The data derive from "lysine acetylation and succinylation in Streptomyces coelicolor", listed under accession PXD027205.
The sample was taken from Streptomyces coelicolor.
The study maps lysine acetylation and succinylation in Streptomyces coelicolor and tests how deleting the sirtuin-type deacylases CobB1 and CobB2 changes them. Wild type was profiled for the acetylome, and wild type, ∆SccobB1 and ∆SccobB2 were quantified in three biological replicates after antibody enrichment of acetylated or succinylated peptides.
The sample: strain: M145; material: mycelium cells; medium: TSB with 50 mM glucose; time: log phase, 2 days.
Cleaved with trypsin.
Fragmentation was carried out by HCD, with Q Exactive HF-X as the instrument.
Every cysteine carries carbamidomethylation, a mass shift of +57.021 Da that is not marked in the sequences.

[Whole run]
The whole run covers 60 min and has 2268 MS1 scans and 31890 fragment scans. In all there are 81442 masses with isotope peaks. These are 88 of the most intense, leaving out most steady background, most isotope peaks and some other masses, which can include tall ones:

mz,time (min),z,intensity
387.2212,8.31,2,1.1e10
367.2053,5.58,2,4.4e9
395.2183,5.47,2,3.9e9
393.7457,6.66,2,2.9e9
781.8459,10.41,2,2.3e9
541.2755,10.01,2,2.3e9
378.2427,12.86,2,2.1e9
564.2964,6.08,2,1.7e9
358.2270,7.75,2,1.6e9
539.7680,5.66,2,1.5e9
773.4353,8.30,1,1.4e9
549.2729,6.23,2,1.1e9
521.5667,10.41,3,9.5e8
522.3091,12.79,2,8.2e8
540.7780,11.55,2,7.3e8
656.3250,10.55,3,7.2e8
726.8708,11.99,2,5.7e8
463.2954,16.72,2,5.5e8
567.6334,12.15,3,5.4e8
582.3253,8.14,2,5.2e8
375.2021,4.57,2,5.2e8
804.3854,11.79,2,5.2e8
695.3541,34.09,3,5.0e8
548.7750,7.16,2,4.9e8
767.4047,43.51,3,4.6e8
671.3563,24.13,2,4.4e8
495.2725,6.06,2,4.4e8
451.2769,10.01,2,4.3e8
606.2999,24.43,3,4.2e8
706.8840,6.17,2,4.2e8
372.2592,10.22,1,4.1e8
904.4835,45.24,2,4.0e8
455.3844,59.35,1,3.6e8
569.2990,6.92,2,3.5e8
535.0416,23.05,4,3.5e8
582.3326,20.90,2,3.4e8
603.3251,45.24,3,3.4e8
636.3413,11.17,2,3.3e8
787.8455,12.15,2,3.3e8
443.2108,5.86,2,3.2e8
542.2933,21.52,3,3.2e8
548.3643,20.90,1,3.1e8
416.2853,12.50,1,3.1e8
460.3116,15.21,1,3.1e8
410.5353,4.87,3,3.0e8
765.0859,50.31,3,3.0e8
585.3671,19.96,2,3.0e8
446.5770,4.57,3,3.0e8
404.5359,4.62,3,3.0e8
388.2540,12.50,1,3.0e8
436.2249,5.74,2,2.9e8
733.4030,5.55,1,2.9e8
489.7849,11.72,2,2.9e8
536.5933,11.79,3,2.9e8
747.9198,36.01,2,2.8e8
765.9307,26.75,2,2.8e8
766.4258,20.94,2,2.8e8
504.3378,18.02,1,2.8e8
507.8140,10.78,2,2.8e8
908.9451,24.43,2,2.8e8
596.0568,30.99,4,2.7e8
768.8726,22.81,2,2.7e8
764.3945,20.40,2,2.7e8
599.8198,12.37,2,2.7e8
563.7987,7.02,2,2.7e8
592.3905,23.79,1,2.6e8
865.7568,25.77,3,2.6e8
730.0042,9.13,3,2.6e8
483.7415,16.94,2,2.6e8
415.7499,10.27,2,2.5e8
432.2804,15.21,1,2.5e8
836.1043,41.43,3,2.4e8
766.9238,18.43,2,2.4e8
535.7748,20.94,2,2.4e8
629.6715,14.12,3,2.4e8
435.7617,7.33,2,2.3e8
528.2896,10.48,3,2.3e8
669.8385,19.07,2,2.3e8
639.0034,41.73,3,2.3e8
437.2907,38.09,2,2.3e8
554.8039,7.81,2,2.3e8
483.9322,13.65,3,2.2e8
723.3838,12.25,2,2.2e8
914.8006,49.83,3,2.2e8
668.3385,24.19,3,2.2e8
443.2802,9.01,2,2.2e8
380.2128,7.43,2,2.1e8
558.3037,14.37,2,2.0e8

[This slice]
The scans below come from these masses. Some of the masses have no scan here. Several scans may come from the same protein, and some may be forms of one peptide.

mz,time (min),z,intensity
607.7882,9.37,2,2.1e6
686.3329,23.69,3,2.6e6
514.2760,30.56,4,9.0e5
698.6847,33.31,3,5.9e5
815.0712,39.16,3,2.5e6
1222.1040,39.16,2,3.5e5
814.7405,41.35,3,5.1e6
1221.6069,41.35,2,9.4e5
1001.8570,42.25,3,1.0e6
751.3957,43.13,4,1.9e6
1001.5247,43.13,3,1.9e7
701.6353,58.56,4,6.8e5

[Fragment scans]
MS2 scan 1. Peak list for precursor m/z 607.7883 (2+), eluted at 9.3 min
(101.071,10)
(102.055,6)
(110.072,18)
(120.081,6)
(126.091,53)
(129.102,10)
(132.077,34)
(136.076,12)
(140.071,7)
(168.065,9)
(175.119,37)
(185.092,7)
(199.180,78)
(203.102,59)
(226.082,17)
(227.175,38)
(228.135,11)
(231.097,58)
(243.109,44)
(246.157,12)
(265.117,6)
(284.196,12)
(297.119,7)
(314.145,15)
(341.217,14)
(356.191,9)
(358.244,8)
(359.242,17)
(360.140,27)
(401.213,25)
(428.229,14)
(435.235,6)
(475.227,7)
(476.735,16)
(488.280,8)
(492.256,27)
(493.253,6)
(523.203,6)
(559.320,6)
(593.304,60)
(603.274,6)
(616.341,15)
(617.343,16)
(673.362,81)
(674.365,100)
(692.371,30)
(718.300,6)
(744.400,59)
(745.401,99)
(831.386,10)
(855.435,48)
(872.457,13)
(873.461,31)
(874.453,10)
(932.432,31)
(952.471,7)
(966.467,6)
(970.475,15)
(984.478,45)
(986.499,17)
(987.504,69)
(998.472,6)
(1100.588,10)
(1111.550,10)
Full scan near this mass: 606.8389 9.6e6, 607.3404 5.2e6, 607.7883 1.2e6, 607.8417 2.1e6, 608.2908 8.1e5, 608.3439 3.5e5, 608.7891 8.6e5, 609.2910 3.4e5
Peak labels:
y1 175.119
y3 435.235
y4 492.256
y5 593.304
y6 692.371
y7 855.435
y8 984.478
b2 231.097
b3 360.140
b4 523.203
y4-17 475.227
y6-18 674.365
y8-18 966.467
a2 203.102
immonium E 102.055
immonium Y 136.076
Likeliest peptide: TEEYVTGPYR
P(correct): 0.99
Could also be: none
Likely co-fragmented peptide: ILNQAGGAEIAR, 2+, precursor 606.84. Ions: b2 227.175, y2 246.157, b3 341.217, y3 359.242, y4 488.280, y5 559.320, y6 616.341, y7 673.362, y8 744.400, y9 872.457, y10 986.499

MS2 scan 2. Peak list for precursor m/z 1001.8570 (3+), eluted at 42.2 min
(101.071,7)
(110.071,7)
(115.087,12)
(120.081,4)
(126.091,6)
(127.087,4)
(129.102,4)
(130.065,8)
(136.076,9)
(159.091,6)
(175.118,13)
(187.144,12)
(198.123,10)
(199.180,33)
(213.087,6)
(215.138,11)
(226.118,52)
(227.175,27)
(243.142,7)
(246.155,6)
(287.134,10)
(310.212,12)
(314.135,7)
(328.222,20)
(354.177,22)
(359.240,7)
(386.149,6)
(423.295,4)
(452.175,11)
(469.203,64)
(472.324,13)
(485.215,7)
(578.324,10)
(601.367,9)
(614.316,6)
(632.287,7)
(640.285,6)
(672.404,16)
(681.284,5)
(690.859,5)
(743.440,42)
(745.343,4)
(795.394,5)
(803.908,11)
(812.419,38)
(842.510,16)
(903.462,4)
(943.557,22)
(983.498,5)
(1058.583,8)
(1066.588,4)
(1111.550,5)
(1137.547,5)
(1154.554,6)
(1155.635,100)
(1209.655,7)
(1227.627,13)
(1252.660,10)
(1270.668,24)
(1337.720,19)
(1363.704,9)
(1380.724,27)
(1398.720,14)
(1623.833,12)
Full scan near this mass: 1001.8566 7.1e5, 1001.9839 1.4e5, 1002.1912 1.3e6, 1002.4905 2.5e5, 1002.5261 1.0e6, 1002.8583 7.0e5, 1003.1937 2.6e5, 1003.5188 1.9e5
Peak labels:
y1 175.118
y2 246.155
y3 359.240
y4 472.324
y5 601.367
y6 672.404
y7 743.440
y9 943.557
y10 1058.583
y11 1155.635
y11^2 578.324
y12 1270.668
y13 1398.720
y15 1623.833
y15^2 812.419
b2 227.175
b3 328.222
b9 1066.588
b10 1252.660
b11 1380.724
b11^2 690.859
y15-17^2 803.908
b3-18 310.212
b4-18 423.295
b11-17 1363.704
a2 199.180
int LT-28 187.144
int QP-28 198.123
int DP 213.087
int LT 215.138
int QP 226.118
int PDT 314.135
int QPQ 354.177
int PQQD 469.203
int PQQDPD 681.284
immonium Q 101.071
immonium H 110.071
immonium W 159.091
Likeliest peptide: LLTLEK(carb)TSHWQPQQDPDTVAAEILAR
P(correct): 0.90
Could also be: none

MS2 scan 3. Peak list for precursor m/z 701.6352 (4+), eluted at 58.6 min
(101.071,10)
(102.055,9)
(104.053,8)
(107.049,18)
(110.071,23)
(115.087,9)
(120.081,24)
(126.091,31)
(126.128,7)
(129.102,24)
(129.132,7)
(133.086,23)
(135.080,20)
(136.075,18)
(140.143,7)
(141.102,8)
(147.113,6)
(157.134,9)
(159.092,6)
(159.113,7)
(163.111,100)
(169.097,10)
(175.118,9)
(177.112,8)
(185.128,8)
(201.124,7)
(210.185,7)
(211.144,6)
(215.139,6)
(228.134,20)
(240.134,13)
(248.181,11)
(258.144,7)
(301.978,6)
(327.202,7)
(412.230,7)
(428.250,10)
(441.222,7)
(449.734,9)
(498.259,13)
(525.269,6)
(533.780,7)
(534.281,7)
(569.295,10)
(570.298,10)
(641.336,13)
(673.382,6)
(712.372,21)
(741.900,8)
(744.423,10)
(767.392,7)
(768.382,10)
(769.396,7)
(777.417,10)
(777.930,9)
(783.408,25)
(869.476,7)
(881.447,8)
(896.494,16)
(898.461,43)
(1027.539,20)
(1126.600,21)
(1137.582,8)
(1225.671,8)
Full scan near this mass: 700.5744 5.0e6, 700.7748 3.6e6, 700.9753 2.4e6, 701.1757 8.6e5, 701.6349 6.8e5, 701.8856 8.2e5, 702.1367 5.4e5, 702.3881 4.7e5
Peak labels:
y1 147.113
y3 412.230
y5 570.298
y6 641.336
y7 712.372
y8 783.408
y9 896.494
y10 1027.539
y11 1126.600
y12 1225.671
y15^2 741.900
b2 228.134
b3 327.202
b8 898.461
b8^2 449.734
b9^2 498.259
b10^2 533.780
b11 1137.582
b11^2 569.295
y1-18 129.102
y2-17 258.144
b7-17 767.392
b8-17^2 441.222
b10-17^2 525.269
int PA-28 141.102
int AI-28 157.134
int PA 169.097
int AI 185.128
int SL 201.124
int PAA 240.134
immonium Q 101.071
immonium M 104.053
immonium H 110.071
immonium K(ac)-17 126.091
b10^2 13C 534.281
Likeliest peptide: GK(ac)VDKDVNPAAIAGSLVVMLAAAASHQK
P(correct): 0.98
Could also be: none

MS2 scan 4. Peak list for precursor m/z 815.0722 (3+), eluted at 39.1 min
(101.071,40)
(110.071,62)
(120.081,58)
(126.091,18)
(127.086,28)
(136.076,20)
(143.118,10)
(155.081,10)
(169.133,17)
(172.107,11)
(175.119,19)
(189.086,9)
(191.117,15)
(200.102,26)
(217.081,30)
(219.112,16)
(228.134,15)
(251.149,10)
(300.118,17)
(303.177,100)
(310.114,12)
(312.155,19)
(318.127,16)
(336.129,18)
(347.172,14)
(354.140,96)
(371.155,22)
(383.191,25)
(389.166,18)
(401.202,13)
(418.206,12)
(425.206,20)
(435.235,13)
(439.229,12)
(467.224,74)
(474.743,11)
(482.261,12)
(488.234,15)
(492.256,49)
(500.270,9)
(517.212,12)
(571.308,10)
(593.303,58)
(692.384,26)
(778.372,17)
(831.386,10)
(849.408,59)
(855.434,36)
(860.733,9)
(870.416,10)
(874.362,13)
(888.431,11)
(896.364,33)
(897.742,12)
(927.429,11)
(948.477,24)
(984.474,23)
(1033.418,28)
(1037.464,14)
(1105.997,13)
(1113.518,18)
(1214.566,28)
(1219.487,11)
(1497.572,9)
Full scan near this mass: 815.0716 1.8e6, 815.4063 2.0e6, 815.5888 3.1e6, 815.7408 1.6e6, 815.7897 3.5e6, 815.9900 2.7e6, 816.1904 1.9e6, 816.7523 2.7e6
Peak labels:
y1 175.119
y3 435.235
y4 492.256
y5 593.303
y7 855.434
y8 984.474
y9 1113.518
y10 1214.566
b2 217.081
b3 318.127
b4 389.166
b5 488.234
b9 888.431
y3-17 418.206
b3-18 300.118
b4-18 371.155
b9-18 870.416
a2 189.086
int K(ac)TE-18 383.191
int K(ac)TE 401.202
immonium K(ac)-17 126.091
immonium Y 136.076
immonium K(ac) 143.118
Likeliest peptide: TDTAVSELAVAK(ac)TEEYVTGPYR picked at isotope +1
P(correct): 0.99
Could also be: none

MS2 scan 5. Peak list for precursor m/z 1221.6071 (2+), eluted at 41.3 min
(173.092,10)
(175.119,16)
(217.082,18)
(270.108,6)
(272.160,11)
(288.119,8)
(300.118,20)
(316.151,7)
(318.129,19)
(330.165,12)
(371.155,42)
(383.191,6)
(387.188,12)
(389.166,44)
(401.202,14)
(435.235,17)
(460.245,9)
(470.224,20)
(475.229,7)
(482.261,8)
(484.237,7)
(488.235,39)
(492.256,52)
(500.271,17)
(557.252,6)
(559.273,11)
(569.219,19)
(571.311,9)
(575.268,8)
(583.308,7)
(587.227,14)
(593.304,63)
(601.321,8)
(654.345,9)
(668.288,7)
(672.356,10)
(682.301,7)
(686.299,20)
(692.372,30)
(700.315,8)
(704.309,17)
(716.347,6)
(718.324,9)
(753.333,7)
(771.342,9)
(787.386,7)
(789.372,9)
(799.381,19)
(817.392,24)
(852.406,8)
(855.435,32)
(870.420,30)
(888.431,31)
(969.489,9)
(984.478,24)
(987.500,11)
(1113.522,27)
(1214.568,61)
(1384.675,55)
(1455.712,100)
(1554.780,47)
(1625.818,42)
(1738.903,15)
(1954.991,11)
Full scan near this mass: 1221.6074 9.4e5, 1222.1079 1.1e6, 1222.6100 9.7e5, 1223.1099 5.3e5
Against scan 1, this peptide measures about 1227.64 Da heavier. Recurring here: that scan's y1, y3, y4, y5, y6, y7 and y8.
Peak labels:
y1 175.119
y3 435.235
y4 492.256
y5 593.304
y6 692.372
y7 855.435
y8 984.478
y9 1113.522
y10 1214.568
y11 1384.675
y12 1455.712
y13 1554.780
y14 1625.818
y15 1738.903
y17 1954.991
b2 217.082
b3 318.129
b4 389.166
b5 488.235
b6 575.268
b7 704.309
b8 817.392
b9 888.431
b10 987.500
y4-17 475.229
b3-18 300.118
b4-18 371.155
b5-18 470.224
b6-18 557.252
b7-18 686.299
b8-18 799.381
b9-18 870.420
b10-18 969.489
int TA 173.092
int DTA-18 270.108
int K(ac)T 272.160
int DTA 288.119
int VSE 316.151
int SEL 330.165
int K(ac)TE-18 383.191
int DTAV 387.188
int K(ac)TE 401.202
Likeliest peptide: TDTAVSELAVAK(ac)TEEYVTGPYR
P(correct): 0.99
Could also be: none

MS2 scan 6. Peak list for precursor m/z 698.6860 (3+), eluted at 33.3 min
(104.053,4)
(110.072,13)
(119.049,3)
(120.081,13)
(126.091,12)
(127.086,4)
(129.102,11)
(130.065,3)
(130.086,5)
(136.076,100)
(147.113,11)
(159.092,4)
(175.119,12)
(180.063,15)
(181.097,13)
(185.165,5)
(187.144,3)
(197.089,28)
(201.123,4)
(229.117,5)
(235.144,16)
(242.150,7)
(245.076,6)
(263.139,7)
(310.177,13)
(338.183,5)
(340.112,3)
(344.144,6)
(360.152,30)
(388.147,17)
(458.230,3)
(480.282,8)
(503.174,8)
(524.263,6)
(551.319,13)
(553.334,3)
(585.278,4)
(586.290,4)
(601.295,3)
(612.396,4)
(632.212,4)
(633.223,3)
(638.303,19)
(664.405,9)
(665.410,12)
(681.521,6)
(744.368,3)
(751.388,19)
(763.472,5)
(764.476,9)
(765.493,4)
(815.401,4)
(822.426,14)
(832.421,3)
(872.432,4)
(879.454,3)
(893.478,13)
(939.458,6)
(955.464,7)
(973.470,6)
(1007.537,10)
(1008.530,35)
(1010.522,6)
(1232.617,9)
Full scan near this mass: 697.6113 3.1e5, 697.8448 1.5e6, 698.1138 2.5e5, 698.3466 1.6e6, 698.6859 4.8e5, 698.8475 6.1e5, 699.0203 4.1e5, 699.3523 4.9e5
Peak labels:
y1 175.119
y2 338.183
y3 524.263
y4 638.303
y5 751.388
y6 822.426
b2 263.139
b7 744.368
b8 815.401
b9 872.432
b10 973.470
b12^2 601.295
b10-18 955.464
a2 235.144
immonium H 110.072
immonium Y 136.076
immonium W 159.092
Likeliest peptide: YVATHTAAGTLDAALNWYR
P(correct): 0.99
Could also be: none

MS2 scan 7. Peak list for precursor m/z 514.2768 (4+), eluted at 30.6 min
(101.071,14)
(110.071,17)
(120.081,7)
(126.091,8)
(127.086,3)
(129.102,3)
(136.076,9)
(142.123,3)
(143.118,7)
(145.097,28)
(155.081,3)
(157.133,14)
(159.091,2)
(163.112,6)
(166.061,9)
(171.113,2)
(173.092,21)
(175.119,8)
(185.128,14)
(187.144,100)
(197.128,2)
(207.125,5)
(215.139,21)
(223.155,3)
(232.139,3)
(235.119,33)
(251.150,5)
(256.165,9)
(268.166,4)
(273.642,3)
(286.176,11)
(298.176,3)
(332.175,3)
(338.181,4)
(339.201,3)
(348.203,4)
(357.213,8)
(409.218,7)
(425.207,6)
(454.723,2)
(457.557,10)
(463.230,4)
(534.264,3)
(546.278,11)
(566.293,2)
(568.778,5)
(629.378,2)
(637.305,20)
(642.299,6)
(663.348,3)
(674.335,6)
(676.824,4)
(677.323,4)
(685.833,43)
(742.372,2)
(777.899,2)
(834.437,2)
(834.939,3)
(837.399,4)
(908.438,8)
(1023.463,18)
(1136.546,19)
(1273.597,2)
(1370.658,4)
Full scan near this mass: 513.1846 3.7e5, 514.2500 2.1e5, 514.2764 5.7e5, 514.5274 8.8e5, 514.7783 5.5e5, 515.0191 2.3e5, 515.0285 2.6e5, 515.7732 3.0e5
Peak labels:
y1 175.119
y2 338.181
y3 409.218
y4 546.278
y4^2 273.642
y5 674.335
y6 837.399
y7 908.438
y7^2 454.723
y8 1023.463
y9 1136.546
y9^2 568.778
y10 1273.597
y10^2 637.305
y10^3 425.207
y11 1370.658
y11^2 685.833
y11^3 457.557
y12^2 742.372
y13^2 777.899
y14^2 834.437
b2 215.139
y11-18^2 676.824
y11-17^2 677.323
b2-18 197.128
b3-18 298.176
a2 187.144
int TA-28 145.097
int TA-18 155.081
int AL-28 157.133
int TA 173.092
int AL 185.128
int PH-28 207.125
int HL-28 223.155
int PH 235.119
int HL 251.150
int ALA 256.165
int LTA-18 268.166
int LTA 286.176
int IPH 348.203
int TALA 357.213
int PHLD 463.230
int PHLDA 534.264
immonium Q 101.071
immonium H 110.071
immonium Y 136.076
y14^2 13C 834.939
Likeliest peptide: TLTALAIPHLDAYQHAYR
P(correct): 0.99
Could also be: none

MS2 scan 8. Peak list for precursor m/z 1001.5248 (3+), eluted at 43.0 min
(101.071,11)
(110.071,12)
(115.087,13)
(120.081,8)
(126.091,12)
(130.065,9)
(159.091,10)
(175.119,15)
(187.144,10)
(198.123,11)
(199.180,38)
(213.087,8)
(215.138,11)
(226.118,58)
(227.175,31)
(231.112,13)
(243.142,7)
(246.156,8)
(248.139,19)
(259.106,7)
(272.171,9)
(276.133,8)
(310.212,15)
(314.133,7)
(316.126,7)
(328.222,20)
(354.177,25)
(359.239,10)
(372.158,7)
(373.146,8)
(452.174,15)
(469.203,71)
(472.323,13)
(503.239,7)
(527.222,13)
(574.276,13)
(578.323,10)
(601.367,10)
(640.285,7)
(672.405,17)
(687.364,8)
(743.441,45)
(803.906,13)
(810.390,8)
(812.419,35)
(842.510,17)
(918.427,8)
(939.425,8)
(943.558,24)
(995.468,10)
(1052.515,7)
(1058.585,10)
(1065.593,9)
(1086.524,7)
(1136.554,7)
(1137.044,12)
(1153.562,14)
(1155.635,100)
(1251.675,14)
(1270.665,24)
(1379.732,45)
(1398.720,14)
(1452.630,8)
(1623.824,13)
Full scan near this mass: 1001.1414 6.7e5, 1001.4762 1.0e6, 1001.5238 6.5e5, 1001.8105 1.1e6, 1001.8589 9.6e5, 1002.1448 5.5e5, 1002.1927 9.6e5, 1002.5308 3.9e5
Relative to scan 2, this peptide measures about 1.00 Da lighter. The peaks in common include scan 2's y9, y10, y11, y11^2, y12, y13, y15 and y15^2. Moved by the same mass: scan 2's b9 to 1065.593, b10 to 1251.675, b11 to 1379.732.
Peak labels:
y1 175.119
y2 246.156
y3 359.239
y4 472.323
y5 601.367
y6 672.405
y7 743.441
y8 842.510
y9 943.558
y10 1058.585
y11 1155.635
y11^2 578.323
y12 1270.665
y13 1398.720
y15 1623.824
y15^2 812.419
b2 227.175
b3 328.222
b9 1065.593
b10 1251.675
b11 1379.732
y15-17^2 803.906
b3-18 310.212
a2 199.180
int LT-28 187.144
int QP-28 198.123
int DP 213.087
int LT 215.138
int QP 226.118
int PDT 314.133
int QPQ 354.177
int PQQD 469.203
immonium Q 101.071
immonium H 110.071
immonium K(ac)-17 126.091
immonium W 159.091
Likeliest peptide: LLTLEK(ac)TSHWQPQQDPDTVAAEILAR
P(correct): 0.99
Could also be: none

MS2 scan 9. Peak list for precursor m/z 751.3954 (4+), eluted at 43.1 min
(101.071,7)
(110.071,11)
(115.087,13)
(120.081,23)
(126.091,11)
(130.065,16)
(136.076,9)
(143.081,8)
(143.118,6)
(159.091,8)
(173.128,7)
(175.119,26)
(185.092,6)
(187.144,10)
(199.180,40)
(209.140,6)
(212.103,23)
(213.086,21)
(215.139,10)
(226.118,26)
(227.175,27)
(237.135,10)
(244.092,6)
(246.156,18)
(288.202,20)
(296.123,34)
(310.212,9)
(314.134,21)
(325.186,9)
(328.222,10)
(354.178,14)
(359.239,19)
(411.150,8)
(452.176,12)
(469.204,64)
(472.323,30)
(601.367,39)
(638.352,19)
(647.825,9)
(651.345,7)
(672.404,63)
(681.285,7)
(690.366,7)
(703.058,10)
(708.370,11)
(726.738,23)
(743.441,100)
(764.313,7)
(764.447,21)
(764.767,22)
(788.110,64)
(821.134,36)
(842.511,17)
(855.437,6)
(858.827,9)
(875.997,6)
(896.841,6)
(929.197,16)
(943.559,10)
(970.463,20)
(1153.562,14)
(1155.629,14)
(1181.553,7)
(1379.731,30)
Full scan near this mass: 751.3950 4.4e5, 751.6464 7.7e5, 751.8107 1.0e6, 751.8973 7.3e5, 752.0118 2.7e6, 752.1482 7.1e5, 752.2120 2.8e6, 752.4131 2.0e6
Same neutral mass as scan 8, in a different charge state and at about the same time. The peaks in common include scan 8's y3, y4, y5, y6, y7, y8, y9 and y11.
Peak labels:
y1 175.119
y2 246.156
y3 359.239
y4 472.323
y5 601.367
y6 672.404
y7 743.441
y8 842.511
y9 943.559
y11 1155.629
b2 227.175
b3 328.222
b11 1379.731
b11^2 690.366
b3-18 310.212
a2 199.180
int PDT-18 296.123
int PDT 314.134
int QPQ 354.178
int PQQD 469.204
int PQQDPD 681.285
immonium Q 101.071
immonium H 110.071
immonium K(ac)-17 126.091
immonium K(ac) 143.118
immonium W 159.091
Likeliest peptide: LLTLEK(ac)TSHWQPQQDPDTVAAEILAR
P(correct): 0.99
Could also be: none

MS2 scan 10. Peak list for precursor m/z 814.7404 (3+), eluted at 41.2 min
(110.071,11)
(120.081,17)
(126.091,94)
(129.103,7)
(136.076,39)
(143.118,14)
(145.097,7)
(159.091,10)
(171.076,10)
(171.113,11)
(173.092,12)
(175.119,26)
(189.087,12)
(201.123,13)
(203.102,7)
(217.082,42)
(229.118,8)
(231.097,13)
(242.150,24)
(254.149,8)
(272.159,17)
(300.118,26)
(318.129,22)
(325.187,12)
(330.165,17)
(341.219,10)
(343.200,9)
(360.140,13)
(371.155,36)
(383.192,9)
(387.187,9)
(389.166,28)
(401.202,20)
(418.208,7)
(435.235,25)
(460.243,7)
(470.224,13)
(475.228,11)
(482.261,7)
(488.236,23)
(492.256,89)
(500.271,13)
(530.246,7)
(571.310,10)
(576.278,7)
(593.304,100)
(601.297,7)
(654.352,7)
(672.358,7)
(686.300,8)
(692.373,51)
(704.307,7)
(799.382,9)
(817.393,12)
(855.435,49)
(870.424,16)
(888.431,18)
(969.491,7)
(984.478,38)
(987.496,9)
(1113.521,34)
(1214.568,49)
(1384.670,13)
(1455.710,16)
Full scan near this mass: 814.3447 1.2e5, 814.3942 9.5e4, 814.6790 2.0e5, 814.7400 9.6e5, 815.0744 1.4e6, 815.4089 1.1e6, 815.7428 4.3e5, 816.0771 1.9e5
Same neutral mass as scan 5, in a different charge state and at about the same time. The peaks in common include that scan's y5, y6, y7, y8, y9, y10, y11 and y12.
Peak labels:
y1 175.119
y3 435.235
y4 492.256
y5 593.304
y6 692.373
y7 855.435
y8 984.478
y9 1113.521
y10 1214.568
y11 1384.670
y12 1455.710
b2 217.082
b3 318.129
b4 389.166
b5 488.236
b7 704.307
b8 817.393
b9 888.431
b10 987.496
y3-17 418.208
y4-17 475.228
y5-17 576.278
b3-18 300.118
b4-18 371.155
b5-18 470.224
b7-18 686.300
b8-18 799.382
b9-18 870.424
b10-18 969.491
a2 189.087
a5 460.243
int TA-28 145.097
int AV 171.113
int TA 173.092
int VT 201.123
int TE-28 203.102
int TE 231.097
int AK(ac) 242.150
int K(ac)T-18 254.149
int K(ac)T 272.159
int SEL 330.165
int VAK(ac) 341.219
int TEE 360.140
int K(ac)TE-18 383.192
int DTAV 387.187
int K(ac)TE 401.202
int K(ac)TEE 530.246
immonium K(ac)-17 126.091
immonium Y 136.076
immonium K(ac) 143.118
Likeliest peptide: TDTAVSELAVAK(ac)TEEYVTGPYR
P(correct): 0.99
Could also be: none

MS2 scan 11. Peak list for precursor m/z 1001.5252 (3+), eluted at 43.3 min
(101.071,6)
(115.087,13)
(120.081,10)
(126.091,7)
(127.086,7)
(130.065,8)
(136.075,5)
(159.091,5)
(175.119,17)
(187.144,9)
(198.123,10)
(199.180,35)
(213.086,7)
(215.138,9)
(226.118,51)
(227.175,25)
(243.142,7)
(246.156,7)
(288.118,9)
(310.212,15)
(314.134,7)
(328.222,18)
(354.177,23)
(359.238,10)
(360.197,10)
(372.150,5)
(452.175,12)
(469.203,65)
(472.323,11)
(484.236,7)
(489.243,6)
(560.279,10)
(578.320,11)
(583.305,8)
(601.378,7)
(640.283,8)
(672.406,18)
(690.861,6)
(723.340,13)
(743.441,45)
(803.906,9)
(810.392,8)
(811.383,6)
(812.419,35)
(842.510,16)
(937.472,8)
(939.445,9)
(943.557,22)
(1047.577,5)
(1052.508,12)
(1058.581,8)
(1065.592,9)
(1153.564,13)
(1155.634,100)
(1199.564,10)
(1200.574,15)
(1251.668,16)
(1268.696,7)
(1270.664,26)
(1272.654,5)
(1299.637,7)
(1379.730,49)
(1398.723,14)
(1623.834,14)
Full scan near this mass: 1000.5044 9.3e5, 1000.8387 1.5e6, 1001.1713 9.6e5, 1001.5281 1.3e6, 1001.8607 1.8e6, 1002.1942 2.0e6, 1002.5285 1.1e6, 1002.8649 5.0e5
Same precursor as scan 8 and at about the same time. Recurring here: that scan's y9, y10, y11, y11^2, y12, y13, y15 and y15^2.
Peak labels:
y1 175.119
y2 246.156
y3 359.238
y4 472.323
y6 672.406
y7 743.441
y8 842.510
y9 943.557
y10 1058.581
y11 1155.634
y11^2 578.320
y12 1270.664
y13 1398.723
y15 1623.834
y15^2 812.419
b2 227.175
b3 328.222
b9 1065.592
b10 1251.668
b11 1379.730
y13-18^2 690.861
y15-17^2 803.906
b3-18 310.212
b9-18 1047.577
a2 199.180
int LT-28 187.144
int QP-28 198.123
int DP 213.086
int LT 215.138
int QP 226.118
int PDT 314.134
int QPQ 354.177
int QQD 372.150
int PQQD 469.203
int PDTVA 484.236
immonium Q 101.071
immonium K(ac)-17 126.091
immonium W 159.091
Likeliest peptide: LLTLEK(ac)TSHWQPQQDPDTVAAEILAR
P(correct): 0.99
Could also be: none

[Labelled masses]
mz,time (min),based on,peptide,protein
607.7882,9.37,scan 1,TEEYVTGPYR,Epoxide hydrolase (Q93S12)
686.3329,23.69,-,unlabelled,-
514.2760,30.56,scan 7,TLTALAIPHLDAYQHAYR,Epoxide hydrolase (Q93S12)
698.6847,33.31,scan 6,YVATHTAAGTLDAALNWYR,Epoxide hydrolase (Q93S12)
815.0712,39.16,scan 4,TDTAVSELAVAK(ac)TEEYVTGPYR picked at isotope +1,Epoxide hydrolase (Q93S12)
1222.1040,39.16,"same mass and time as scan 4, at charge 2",TDTAVSELAVAK(ac)TEEYVTGPYR picked at isotope +1,Epoxide hydrolase (Q93S12)
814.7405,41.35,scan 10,TDTAVSELAVAK(ac)TEEYVTGPYR,Epoxide hydrolase (Q93S12)
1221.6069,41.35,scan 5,TDTAVSELAVAK(ac)TEEYVTGPYR,Epoxide hydrolase (Q93S12)
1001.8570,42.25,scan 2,LLTLEK(carb)TSHWQPQQDPDTVAAEILAR,Epoxide hydrolase (Q93S12)
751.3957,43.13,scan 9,LLTLEK(ac)TSHWQPQQDPDTVAAEILAR,Epoxide hydrolase (Q93S12)
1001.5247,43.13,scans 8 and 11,LLTLEK(ac)TSHWQPQQDPDTVAAEILAR,Epoxide hydrolase (Q93S12)
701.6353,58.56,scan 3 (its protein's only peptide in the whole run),GK(ac)VDKDVNPAAIAGSLVVMLAAAASHQK,TetR-family transcriptional regulatory protein (Q9F367) (rests on one peptide)

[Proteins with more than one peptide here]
- Scans 1, 2, 4, 5, 6, 7, 8, 9, 10 and 11: 5 peptides of Epoxide hydrolase (SCO6277, Q93S12). These scans cover residues 119-136, 188-206 and 231-278 of its 286 residues.